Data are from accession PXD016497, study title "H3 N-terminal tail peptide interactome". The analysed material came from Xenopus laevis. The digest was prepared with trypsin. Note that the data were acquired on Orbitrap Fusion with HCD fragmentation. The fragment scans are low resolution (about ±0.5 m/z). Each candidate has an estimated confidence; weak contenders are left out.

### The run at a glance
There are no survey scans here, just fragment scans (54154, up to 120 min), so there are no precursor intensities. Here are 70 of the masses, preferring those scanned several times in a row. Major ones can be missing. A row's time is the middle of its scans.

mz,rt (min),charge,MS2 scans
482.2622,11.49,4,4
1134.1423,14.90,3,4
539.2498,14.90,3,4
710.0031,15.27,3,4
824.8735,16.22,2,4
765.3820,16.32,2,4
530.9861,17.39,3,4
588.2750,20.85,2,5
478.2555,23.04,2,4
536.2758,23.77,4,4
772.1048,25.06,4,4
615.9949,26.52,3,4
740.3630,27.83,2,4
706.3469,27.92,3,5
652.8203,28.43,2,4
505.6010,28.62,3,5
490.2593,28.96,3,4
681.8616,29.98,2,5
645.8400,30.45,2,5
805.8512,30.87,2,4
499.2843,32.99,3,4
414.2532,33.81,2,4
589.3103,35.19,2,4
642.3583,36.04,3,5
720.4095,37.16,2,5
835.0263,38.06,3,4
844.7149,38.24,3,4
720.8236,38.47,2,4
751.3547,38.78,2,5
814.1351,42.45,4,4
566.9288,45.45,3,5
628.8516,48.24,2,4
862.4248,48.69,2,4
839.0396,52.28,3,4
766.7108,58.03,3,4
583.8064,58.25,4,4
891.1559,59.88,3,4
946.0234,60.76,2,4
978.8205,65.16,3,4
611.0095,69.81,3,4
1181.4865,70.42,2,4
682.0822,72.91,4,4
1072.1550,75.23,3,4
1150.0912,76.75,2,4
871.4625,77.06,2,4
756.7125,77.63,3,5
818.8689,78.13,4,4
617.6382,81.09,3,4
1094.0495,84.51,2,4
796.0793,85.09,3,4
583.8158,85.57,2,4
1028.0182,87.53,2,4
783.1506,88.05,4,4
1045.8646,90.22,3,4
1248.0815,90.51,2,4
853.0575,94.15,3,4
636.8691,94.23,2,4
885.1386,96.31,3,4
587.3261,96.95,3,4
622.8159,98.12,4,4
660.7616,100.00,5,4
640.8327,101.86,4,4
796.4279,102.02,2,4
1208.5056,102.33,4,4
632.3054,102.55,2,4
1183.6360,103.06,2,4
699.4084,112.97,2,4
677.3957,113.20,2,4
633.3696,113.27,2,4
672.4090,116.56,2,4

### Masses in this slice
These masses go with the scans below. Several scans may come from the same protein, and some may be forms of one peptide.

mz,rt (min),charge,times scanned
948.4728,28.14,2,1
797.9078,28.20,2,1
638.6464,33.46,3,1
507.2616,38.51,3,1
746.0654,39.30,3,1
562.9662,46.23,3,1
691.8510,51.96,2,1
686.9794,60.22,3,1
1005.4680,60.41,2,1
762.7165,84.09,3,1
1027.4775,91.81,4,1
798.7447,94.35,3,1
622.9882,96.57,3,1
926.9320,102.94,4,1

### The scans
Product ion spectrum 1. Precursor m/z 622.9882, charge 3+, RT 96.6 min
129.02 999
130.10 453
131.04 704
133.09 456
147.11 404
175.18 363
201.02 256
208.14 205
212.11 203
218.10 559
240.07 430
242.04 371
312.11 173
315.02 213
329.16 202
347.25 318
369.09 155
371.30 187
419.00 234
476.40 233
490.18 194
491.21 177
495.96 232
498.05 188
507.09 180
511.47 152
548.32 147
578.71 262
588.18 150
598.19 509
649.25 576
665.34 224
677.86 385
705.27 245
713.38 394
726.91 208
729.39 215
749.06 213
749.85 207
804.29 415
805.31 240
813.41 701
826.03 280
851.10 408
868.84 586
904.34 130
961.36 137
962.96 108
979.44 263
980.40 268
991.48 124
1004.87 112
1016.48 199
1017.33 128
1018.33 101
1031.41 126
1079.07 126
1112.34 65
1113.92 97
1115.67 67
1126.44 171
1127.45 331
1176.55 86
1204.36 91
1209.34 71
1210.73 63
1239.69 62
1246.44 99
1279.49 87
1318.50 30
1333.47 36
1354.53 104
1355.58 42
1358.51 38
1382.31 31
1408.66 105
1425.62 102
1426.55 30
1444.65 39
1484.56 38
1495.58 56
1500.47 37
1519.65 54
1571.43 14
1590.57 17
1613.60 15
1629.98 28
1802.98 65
Top candidate: LQEAADLFKEVFEEAK, probability 99%
Protein: Nuclear pore complex protein Nup153 (ranbp2.L, A0A8J1MB46)
Assignments: y1-H2O = 129.02; y14(2+) = 813.41; y2 = 218.10; y7 = 851.10; y1 = 147.11; y12(2+) = 713.38; y11(2+) = 677.86; b2 = 242.04; y3 = 347.25; y8 = 979.44; y2-NH3 = 201.02; y6-NH3 = 705.27; y4 or y12(3+) = 476.40; y13(2+) = 749.06; y3-H2O = 329.16; b9 = 1016.48; y8(2+) = 490.18; b3 or b7(2+) = 371.30; y5(2+) = 312.11; y9 = 1126.44; b9+i = 1017.33; y12-NH3 = 1408.66; y11 = 1354.53; y12 = 1425.62; y10 = 1239.69; y11+i = 1355.58; y12+i = 1426.55

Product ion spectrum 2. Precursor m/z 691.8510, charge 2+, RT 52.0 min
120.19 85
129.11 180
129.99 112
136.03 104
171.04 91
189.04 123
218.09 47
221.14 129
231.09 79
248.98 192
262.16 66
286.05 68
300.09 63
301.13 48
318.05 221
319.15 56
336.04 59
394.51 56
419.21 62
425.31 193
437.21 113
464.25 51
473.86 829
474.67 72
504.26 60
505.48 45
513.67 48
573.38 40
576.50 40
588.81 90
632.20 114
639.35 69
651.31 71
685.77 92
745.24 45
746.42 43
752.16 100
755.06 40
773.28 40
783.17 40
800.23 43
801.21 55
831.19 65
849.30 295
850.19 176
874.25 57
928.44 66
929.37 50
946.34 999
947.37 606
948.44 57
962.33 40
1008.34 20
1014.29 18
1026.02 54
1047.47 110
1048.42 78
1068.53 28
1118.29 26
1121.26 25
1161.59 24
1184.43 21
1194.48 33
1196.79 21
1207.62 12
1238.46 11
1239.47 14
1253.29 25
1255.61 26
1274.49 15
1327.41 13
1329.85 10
Top candidate: STFTPPTFGTQAK, probability 99%
Protein: a variant or close relative of Nuclear pore complex protein Nup153 (ranbp2.L, A0A8J1MB46)
Assignments: y9 = 946.34; y9(2+) = 473.86; y9+i = 947.37; y8 = 849.30; b3-H2O = 318.05; y8(2+) = 425.31; y1-H2O = 129.11; y8+i = 850.19; b2 = 189.04; b4 = 437.21; y10 = 1047.47; y7 = 752.16; b2-H2O = 171.04; y11-H2O(2+) = 588.81; F immonium = 120.19; y10+i = 1048.42; y6 = 651.31; y9-H2O = 928.44; b4-H2O = 419.21; y5 = 504.26; b3 = 336.04; y2 = 218.09; y11 = 1194.48

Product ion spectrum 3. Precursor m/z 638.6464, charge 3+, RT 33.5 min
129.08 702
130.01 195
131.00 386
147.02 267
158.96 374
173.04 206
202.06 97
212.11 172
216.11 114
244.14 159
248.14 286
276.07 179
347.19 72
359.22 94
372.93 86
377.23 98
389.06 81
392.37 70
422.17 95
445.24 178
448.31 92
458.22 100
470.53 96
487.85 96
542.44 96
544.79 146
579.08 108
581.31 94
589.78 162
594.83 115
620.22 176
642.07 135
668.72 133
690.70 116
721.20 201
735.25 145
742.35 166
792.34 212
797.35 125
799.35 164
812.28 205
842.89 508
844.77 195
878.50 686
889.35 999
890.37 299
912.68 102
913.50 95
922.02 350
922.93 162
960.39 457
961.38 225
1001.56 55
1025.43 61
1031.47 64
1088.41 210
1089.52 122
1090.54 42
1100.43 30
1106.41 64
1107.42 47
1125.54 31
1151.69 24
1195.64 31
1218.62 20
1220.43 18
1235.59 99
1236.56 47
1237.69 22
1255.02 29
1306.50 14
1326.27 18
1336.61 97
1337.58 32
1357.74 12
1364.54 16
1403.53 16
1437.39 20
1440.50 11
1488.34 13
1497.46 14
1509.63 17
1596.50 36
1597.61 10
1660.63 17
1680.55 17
Top candidate: ASASNFTFKAPATNEETK, probability 99%
Protein: Nuclear pore complex protein Nup153 (ranbp2.L, A0A8J1MB46)
Assignments: y8 = 889.35; y1-H2O = 129.08; y16(2+) = 878.50; y15(2+) = 842.89; y9 = 960.39; a2 = 131.00; b2 = 158.96; y17(2+) = 922.02; y8+i = 890.37; y2 = 248.14; y1 = 147.02; y9+i = 961.38; y7 = 792.34; y10 = 1088.41; y6 = 721.20; y8(2+) = 445.24; y5 = 620.22; b3-H2O = 212.11; y13(2+) = 742.35; y14(2+) = 799.35; y10(2+) = 544.79; y12(2+) = 668.72; y10+i = 1089.52; b5(2+) = 216.11; y11 = 1235.59; y3 = 377.23; y12 = 1336.61; a3 = 202.06; y3-H2O = 359.22; b10 = 1025.43; y11+i = 1236.56; y12+i = 1337.58; y11-NH3 = 1218.62

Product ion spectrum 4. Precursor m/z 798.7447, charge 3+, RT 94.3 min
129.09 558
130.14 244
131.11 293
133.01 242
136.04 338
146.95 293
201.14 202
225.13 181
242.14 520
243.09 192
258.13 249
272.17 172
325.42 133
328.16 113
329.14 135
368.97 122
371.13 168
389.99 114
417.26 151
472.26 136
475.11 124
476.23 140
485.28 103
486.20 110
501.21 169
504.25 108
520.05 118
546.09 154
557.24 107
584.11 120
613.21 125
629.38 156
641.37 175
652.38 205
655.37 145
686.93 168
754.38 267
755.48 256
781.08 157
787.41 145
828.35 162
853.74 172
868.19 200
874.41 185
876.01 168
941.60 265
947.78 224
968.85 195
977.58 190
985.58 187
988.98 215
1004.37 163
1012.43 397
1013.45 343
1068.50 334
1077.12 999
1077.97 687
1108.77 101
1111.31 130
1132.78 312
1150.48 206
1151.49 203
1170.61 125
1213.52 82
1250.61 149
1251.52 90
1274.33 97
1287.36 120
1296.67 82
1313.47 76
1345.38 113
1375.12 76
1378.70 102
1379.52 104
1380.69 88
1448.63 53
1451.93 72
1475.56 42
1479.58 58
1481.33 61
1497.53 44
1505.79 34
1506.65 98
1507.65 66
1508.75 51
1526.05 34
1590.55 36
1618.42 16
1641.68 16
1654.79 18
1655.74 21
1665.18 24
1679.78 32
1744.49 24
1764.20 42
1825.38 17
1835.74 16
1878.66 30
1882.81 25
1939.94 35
Relative to scan 1, this peptide measures about 527.27 Da heavier. Shared peaks include that scan's b2 and y1. Moved by the same mass, divided by the ion's charge: scan 1's y3 to 874.41 (y8 here), y7 to 1378.70 (y12 here), y8 to 1506.65 (y13 here), y11(2+) to 941.60 (y16(2+) here), y13(2+) to 1012.43 (y18(2+) here).
Top candidate: LQEAADLFKEVFEEAKEAQAK, probability 99%
Protein: Nuclear pore complex protein Nup153 (ranbp2.L, A0A8J1MB46)
Assignments: y19(2+) = 1077.12; y1-H2O = 129.09; b2 = 242.14; y18(2+) = 1012.43; y19-NH3(2+) or y19-H2O(2+) = 1068.50; y1 = 146.95; y13(2+) = 754.38; y16(2+) = 941.60; y10 = 1150.48; y2-NH3 = 201.14; y8 = 874.41; b2-NH3 = 225.13; b3 = 371.13; y5 = 546.09; y4 = 417.26; y3-NH3 = 329.14; y3-H2O = 328.16; y12+i = 1379.52; a5 = 485.28; y12 = 1378.70; y13 = 1506.65; y13+i = 1507.65

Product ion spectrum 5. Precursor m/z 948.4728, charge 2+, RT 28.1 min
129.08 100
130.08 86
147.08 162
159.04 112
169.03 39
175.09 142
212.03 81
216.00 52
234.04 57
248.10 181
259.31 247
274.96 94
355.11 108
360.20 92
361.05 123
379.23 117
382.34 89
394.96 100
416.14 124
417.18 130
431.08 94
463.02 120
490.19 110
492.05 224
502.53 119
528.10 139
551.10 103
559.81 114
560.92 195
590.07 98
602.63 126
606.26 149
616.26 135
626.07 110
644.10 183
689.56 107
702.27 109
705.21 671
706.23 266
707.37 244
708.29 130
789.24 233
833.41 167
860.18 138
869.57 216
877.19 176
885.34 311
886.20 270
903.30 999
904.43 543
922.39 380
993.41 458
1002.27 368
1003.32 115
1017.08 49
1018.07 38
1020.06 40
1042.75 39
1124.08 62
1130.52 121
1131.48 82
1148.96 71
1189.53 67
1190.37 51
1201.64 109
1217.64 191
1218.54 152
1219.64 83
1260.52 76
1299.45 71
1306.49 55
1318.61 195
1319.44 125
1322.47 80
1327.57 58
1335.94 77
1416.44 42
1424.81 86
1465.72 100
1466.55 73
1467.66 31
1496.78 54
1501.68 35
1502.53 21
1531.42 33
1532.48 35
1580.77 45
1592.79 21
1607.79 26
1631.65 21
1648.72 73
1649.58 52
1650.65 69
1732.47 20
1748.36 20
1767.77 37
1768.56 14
Top candidate: ASASNFTSKVPVTNDETK, probability 99%
Protein: a variant or close relative of Nuclear pore complex protein Nup153 (ranbp2.L, A0A8J1MB46)
Assignments: y8 = 903.30; y8+i = 904.43; b10 = 993.41; y9 = 1002.27; y8-H2O = 885.34; y7-NH3 = 789.24; y4 = 492.05; y16(2+) = 869.57; y12 = 1318.61; y11 = 1217.64; y2 = 248.10; y1 = 147.08; y11+i = 1218.54; y5 = 606.26; y12+i = 1319.44; y10 = 1130.52; y9+i = 1003.32; b2 = 159.04; y1-H2O = 129.08; y13 = 1465.72; b5 = 431.08; y3-NH3 = 360.20; y10+i = 1131.48; b3-H2O = 212.03; y13+i = 1466.55; b12 = 1189.53; b12+i = 1190.37; b15-H2O = 1501.68; b16-NH3 = 1631.65

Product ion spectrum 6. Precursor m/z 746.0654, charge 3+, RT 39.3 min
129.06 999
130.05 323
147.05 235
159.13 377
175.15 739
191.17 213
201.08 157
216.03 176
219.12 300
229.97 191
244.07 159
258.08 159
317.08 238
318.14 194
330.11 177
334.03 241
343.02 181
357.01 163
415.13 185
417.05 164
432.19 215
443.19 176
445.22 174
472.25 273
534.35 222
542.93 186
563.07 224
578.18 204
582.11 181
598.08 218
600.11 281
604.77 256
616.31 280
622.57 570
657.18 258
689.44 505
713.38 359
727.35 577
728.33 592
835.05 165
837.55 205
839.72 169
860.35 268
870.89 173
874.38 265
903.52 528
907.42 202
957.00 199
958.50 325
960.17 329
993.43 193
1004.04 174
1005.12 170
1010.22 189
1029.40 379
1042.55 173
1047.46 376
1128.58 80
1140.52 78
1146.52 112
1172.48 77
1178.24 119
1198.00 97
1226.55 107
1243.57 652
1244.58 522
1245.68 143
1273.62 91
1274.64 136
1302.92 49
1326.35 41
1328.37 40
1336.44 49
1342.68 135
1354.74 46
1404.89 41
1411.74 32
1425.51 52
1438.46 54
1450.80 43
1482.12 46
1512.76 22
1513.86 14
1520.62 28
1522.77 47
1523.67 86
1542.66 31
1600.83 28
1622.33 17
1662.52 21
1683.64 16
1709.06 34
Relative to scan 5, this peptide measures about 340.24 Da heavier. Recurring here: that scan's b2, b10 and y1. Moved by the same mass: scan 5's y8 to 1243.57 (y11 here), y9 to 1342.68 (y12 here).
Top candidate: ASASNFTSKVPVTNDETKLVK, probability 99%
Protein: a variant or close relative of Nuclear pore complex protein Nup153 (ranbp2.L, A0A8J1MB46)
Assignments: y1-H2O = 129.06; y11 = 1243.57; y11(2+) = 622.57; y16(2+) = 903.52; y11+i = 1244.58; b2 = 159.13; y9 = 1047.46; y17(2+) = 960.17; b4 = 317.08; y1 = 147.05; b6 = 578.18; b10 = 993.43; b3 = 229.97; y18(2+) = 1004.04; y4(2+) = 244.07; y12 = 1342.68; y10 = 1146.52; y11-NH3 = 1226.55; y10-H2O = 1128.58; b12-NH3 = 1172.48

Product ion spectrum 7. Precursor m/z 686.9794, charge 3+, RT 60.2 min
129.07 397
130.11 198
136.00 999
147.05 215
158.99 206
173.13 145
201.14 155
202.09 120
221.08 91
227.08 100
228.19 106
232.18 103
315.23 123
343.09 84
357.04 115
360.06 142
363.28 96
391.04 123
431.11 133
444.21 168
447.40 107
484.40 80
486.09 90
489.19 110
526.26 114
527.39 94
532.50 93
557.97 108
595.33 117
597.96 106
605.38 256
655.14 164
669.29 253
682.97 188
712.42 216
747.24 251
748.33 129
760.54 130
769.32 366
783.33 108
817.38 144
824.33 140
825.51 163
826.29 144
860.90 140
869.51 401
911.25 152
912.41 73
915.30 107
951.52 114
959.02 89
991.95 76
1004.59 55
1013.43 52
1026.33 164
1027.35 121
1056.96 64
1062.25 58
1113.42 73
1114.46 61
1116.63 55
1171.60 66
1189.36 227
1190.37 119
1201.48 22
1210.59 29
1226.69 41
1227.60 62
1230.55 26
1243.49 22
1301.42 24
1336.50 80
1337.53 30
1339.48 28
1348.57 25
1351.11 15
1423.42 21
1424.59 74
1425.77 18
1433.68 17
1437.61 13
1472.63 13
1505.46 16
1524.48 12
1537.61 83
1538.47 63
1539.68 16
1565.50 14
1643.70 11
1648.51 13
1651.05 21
Top candidate: TGYSLNSFYDQKEYMGR, probability 99%
Protein: Nuclear pore complex protein Nup153 (ranbp2.L, A0A8J1MB46)
Assignments: Y immonium = 136.00; y14(2+) = 869.51; y12(2+) = 769.32; y10(2+) = 669.29; y9 = 1189.36; y11(2+) = 712.42; b2 = 158.99; y5 = 655.14; y8 = 1026.33; y7 = 911.25; b4-H2O = 391.04; y8+i = 1027.35; y9+i = 1190.37; y9(2+) = 595.33; y4 = 526.26; y6 = 783.33; y8(3+) = 343.09; y12 = 1537.61; y10 = 1336.50; y7+i = 912.41; y12+i = 1538.47; y10+i = 1337.53; y11 = 1423.42

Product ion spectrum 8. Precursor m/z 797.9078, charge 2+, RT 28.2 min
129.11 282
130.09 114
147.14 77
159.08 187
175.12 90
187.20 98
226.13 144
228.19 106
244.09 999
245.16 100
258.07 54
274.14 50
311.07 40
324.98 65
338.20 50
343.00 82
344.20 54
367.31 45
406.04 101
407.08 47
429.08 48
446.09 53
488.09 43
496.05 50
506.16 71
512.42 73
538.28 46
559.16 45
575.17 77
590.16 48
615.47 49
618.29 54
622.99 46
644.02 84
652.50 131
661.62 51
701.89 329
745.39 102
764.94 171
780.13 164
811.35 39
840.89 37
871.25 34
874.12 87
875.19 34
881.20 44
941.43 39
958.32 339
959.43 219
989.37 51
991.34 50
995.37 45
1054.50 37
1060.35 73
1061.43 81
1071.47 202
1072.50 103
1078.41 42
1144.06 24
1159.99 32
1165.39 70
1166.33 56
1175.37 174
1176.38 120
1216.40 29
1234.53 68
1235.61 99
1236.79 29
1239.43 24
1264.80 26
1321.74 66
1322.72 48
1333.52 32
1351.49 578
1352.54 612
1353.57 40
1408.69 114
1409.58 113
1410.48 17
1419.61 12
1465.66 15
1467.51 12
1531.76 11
Top candidate: SVSSYISVQERDPK, probability 99%
Protein: Nuclear pore complex protein Nup153 (ranbp2.L, A0A8J1MB46)
Assignments: y2 = 244.09; b12+i = 1352.54; b12 = 1351.49; y8 = 958.32; y1-H2O = 129.11; y8+i = 959.43; y9 = 1071.47; a2 = 159.08; y2-H2O = 226.13; y11-H2O(2+) = 652.50; y12 = 1408.69; y12+i = 1409.58; y9+i = 1072.50; y13-H2O(2+) = 745.39; b2 = 187.20; y5 = 644.02; b4-H2O = 343.00; y1 = 147.14; b5-H2O = 506.16; y10 = 1234.53; y11 = 1321.74; a5 = 496.05; b3 = 274.14; y11+i = 1322.72; y8-NH3 = 941.43; y9-NH3 = 1054.50; y7 = 871.25; b12-H2O = 1333.52; y10-H2O = 1216.40

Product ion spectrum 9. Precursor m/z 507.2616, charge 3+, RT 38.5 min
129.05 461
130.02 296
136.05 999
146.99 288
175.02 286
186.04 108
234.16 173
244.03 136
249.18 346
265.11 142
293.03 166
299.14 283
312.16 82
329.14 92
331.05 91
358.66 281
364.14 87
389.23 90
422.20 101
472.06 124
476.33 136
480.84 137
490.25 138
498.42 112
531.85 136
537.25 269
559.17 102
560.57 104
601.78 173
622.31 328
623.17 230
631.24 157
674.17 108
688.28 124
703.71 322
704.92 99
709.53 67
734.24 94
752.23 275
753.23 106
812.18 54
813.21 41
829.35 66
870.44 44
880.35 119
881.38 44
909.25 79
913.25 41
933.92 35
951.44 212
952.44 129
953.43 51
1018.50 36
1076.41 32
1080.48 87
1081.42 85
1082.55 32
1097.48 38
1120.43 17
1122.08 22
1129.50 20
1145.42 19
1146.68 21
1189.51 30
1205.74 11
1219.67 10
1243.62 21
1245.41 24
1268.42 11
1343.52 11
Top candidate: LYYEAKEYELAK, probability 99%
Protein: Nuclear pore complex protein Nup153 (ranbp2.L, A0A8J1MB46)
Assignments: Y immonium = 136.05; y1-H2O = 129.05; a2 = 249.18; y10(2+) = 622.31; y11(2+) = 703.71; y1 = 146.99; y6 = 752.23; y8 = 951.44; y8(2+) = 476.33; y9-H2O(2+) = 531.85; y8+i = 952.44; y7 = 880.35; y6+i = 753.23; b3-H2O = 422.20; y3 = 331.05; y9 = 1080.48; y7+i = 881.38; b9 = 1189.51; y10 = 1243.62

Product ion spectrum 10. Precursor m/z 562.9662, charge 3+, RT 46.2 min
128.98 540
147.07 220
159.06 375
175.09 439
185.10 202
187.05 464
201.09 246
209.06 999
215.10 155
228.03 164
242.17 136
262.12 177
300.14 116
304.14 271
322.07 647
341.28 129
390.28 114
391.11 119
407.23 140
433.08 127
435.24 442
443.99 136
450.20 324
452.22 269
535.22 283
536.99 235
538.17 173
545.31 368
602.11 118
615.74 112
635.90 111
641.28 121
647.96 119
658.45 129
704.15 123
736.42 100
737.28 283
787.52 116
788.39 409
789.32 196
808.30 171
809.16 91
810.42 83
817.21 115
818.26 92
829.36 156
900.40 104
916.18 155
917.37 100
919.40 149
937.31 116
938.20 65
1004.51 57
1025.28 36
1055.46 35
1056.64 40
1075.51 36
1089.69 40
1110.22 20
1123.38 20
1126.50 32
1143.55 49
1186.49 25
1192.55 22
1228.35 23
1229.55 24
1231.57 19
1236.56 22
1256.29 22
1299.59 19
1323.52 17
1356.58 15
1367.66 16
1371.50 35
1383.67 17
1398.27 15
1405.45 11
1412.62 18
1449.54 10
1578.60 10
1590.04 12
Top candidate: ITTDINLQPMKGAER, probability 50%; alternatively LTTDLNLQPMKGAER, probability 50%
The I/L forms fit the peaks equally well.
Protein: Nuclear pore complex protein Nup153 (ranbp2.L, A0A8J1MB46)
Assignments (first sequence): a2 = 187.05; y1 = 175.09; y7 = 788.39; b8(2+) = 450.20; y13(2+) = 737.28; y2 = 304.14; y7+i = 789.32; b2 = 215.10; b6 = 658.45; b6-NH3 = 641.28; b12-H2O(2+) = 647.96; y14(2+) = 787.52; y10 = 1143.55; y12 = 1371.50; y10-NH3 = 1126.50; b13 = 1383.67

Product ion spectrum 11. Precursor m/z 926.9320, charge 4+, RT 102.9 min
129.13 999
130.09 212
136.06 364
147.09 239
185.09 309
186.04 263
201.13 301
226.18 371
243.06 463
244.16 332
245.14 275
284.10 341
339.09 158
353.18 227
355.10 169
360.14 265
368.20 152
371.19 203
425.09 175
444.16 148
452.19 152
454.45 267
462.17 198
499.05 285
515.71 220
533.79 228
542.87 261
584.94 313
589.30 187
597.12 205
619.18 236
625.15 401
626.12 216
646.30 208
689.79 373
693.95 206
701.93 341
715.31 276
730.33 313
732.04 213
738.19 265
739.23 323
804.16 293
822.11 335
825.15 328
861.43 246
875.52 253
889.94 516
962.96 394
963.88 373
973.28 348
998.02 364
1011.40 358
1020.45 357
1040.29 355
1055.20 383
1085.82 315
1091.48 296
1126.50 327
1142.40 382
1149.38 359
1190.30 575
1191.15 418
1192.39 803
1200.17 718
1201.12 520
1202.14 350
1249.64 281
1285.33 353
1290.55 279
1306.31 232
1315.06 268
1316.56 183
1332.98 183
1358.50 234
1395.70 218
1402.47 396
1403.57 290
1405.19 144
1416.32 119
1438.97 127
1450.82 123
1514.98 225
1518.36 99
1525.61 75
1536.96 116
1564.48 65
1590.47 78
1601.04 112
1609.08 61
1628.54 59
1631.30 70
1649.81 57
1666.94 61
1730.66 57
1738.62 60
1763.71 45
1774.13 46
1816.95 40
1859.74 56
Top candidate: NKPGYVSDESDIDDEDFETAVKNLNGILYAEDK isolated at M+1, probability 70%; alternatively NKPGYVSDESDIDDEDFETAVKNLN(+0.98)GILYAEDK, probability 10%
Protein: a variant or close relative of Nuclear pore complex protein Nup153 (ranbp2.L, A0A8J1MB46), if the peptide is right
Assignments (first sequence): y1-H2O = 129.13; b11 = 1192.39; y21(2+) = 1200.17; y16(2+) or b16(2+) = 889.94; b2 = 243.06; y5 = 625.15; b13-H2O = 1402.47; y17(2+) = 962.96; y20(2+) = 1142.40; Y immonium = 136.06; y18(2+) = 1020.45; b23(2+) = 1285.33; y15(2+) = 825.15; b13-H2O+i = 1403.57; y11 = 1249.64; y6 = 738.19; b8 = 861.43; y1 = 147.09; y5+i = 626.12; b11(2+) = 597.12; y4 = 462.17; b24-NH3(2+) or b24-H2O(2+) = 1332.98; y4-H2O = 444.16

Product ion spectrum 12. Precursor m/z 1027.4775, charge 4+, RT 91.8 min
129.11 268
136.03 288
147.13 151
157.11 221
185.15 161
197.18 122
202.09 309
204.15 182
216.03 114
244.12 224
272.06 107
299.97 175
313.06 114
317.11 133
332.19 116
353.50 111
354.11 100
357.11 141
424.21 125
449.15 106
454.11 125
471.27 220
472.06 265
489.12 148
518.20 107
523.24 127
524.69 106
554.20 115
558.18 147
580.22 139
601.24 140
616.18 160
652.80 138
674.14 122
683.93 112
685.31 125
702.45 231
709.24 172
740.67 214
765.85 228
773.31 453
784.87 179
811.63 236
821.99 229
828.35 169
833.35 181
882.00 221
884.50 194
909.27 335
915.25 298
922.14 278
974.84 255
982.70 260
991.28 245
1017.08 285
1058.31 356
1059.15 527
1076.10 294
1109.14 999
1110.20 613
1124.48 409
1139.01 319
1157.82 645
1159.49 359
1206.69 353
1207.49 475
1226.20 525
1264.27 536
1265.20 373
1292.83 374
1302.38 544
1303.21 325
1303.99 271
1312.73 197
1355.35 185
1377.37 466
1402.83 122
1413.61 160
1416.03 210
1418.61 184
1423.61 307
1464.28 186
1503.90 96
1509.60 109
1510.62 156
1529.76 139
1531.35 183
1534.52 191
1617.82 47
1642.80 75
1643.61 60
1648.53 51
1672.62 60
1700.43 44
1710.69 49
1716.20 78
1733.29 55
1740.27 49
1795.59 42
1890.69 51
Top candidate: SNDGDFTFSSSHAGASSAYTGSESLLGLLTSDRPTQEQGK isolated at M+1, probability 98%
Protein: Nuclear pore complex protein Nup153 (ranbp2.L, A0A8J1MB46)
Assignments: y21(2+) = 1109.14; y34(3+) = 1157.82; y38(3+) = 1302.38; y37(3+) or b12-H2O = 1264.27; y23(2+) = 1226.20; y27(2+) = 1377.37; y9 or b10 = 1058.31; y35(3+) = 1206.69; b2 = 202.09; Y immonium = 136.03; y30(3+) = 1017.08; y17(2+) = 922.14; y1-H2O = 129.11; b5-NH3 or y8(2+) = 472.06; y15(2+) = 821.99; y2 = 204.15; b16(2+) = 784.87; b3-NH3 = 299.97; a7 = 709.24; b17(2+) = 828.35; y1 = 147.13; b5 = 489.12; b4-NH3 = 357.11; y14 = 1529.76; b3 = 317.11; y3 = 332.19; y15 = 1642.80; y15+i = 1643.61

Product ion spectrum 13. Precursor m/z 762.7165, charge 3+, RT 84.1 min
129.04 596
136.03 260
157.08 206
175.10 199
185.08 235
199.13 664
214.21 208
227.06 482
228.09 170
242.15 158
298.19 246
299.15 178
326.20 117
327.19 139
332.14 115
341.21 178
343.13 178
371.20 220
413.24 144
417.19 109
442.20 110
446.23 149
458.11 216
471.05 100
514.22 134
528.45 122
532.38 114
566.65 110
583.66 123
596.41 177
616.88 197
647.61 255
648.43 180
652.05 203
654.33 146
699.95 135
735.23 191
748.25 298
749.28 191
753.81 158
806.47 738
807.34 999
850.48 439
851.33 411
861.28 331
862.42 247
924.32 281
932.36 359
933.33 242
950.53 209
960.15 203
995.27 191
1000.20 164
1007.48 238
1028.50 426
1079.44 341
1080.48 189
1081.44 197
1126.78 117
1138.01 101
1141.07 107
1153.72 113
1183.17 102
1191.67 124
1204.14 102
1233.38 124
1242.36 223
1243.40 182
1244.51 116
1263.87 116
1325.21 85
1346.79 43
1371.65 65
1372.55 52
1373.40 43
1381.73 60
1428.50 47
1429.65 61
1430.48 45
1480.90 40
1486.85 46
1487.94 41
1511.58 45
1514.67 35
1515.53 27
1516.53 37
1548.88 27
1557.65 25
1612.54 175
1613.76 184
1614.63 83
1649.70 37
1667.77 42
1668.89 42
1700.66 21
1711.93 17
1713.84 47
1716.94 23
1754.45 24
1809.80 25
Top candidate: ILAAAFSPSGEYFALTDDNKR, probability 99%
Protein: tRNA (guanine-N(7)-)-methyltransferase non-catalytic subunit wdr4 (wdr4, Q7ZY78)
Assignments: y14(2+) = 807.34; a2 = 199.13; b2 = 227.06; y15(2+) = 850.48; y8 = 932.36; y9 = 1079.44; y7 = 861.28; y6 = 748.25; y16(2+) = 924.32; Y immonium = 136.03; b3 = 298.19; y8+i = 933.33; b10(2+) or y11(3+) = 458.11; y17-H2O(2+) = 950.53; y1-H2O = 157.08; y1 = 175.10; y18(2+) = 995.27; y9+i = 1080.48; y14 = 1612.54; y3 = 417.19; y11 = 1371.65; y11+i = 1372.55; y12 = 1428.50

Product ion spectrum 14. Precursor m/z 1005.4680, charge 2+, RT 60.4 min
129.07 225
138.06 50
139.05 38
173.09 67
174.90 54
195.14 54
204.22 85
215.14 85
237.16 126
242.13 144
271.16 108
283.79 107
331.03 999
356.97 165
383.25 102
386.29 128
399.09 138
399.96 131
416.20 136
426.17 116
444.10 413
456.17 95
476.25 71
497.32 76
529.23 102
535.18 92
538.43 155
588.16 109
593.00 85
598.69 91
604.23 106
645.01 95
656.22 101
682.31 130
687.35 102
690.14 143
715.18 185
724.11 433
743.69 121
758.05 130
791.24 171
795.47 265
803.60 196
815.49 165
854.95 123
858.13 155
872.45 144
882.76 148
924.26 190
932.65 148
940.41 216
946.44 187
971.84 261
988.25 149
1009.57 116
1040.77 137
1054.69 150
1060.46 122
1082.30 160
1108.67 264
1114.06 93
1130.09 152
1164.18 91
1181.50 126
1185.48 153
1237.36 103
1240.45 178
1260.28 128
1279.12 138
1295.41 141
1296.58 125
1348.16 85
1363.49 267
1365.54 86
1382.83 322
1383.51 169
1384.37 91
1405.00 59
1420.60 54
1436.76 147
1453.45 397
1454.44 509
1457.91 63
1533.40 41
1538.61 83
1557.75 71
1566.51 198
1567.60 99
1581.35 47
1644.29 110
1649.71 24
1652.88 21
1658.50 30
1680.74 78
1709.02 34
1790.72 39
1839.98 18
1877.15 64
Top candidate: SDQIIASNEQEAADDLYK, probability 99%
Protein: a variant or close relative of Nuclear pore complex protein Nup153 (ranbp2.L, A0A8J1MB46)
Assignments: b3 = 331.03; b14-H2O = 1454.44; y6 = 724.11; b4 = 444.10; y13 = 1453.45; y12 = 1382.83; y7 = 795.47; y1-H2O = 129.07; b9-H2O = 940.41; y14 = 1566.51; y8 = 924.26; b7 = 715.18; y11 = 1295.41; a4 = 416.20; y10 = 1181.50; y11+i = 1296.58; b4-H2O = 426.17; a7 = 687.35; a5 = 529.23; y14+i = 1567.60; y12-NH3 = 1365.54; a2 = 174.90; y16-NH3 = 1790.72

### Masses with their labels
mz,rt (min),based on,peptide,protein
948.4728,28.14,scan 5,ASASNFTSKVPVTNDETK,a variant or close relative of ranbp2.L
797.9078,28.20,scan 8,SVSSYISVQERDPK,ranbp2.L
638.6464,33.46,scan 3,ASASNFTFKAPATNEETK,ranbp2.L
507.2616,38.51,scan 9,LYYEAKEYELAK,ranbp2.L
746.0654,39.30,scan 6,ASASNFTSKVPVTNDETKLVK,a variant or close relative of ranbp2.L
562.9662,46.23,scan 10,ITTDINLQPMKGAER (I or L uncertain),ranbp2.L
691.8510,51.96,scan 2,STFTPPTFGTQAK,a variant or close relative of ranbp2.L
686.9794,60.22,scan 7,TGYSLNSFYDQKEYMGR,ranbp2.L
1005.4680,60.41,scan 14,SDQIIASNEQEAADDLYK,a variant or close relative of ranbp2.L
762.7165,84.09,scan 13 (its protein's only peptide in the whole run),ILAAAFSPSGEYFALTDDNKR,wdr4 (rests on one peptide)
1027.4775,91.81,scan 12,SNDGDFTFSSSHAGASSAYTGSESLLGLLTSDRPTQEQGK isolated at M+1,ranbp2.L
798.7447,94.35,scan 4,LQEAADLFKEVFEEAKEAQAK,ranbp2.L
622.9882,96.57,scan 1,LQEAADLFKEVFEEAK,ranbp2.L
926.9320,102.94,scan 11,NKPGYVSDESDIDDEDFETAVKNLNGILYAEDK isolated at M+1 (uncertain),"a variant or close relative of ranbp2.L, if the peptide is right"

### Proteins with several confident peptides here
- Scans 1, 2, 3, 4, 5, 6, 7, 8, 9, 10, 12 and 14: 12 peptides of Nuclear pore complex protein Nup153 (ranbp2.L, A0A8J1MB46) or of its close relatives. Scan 11 may belong here too.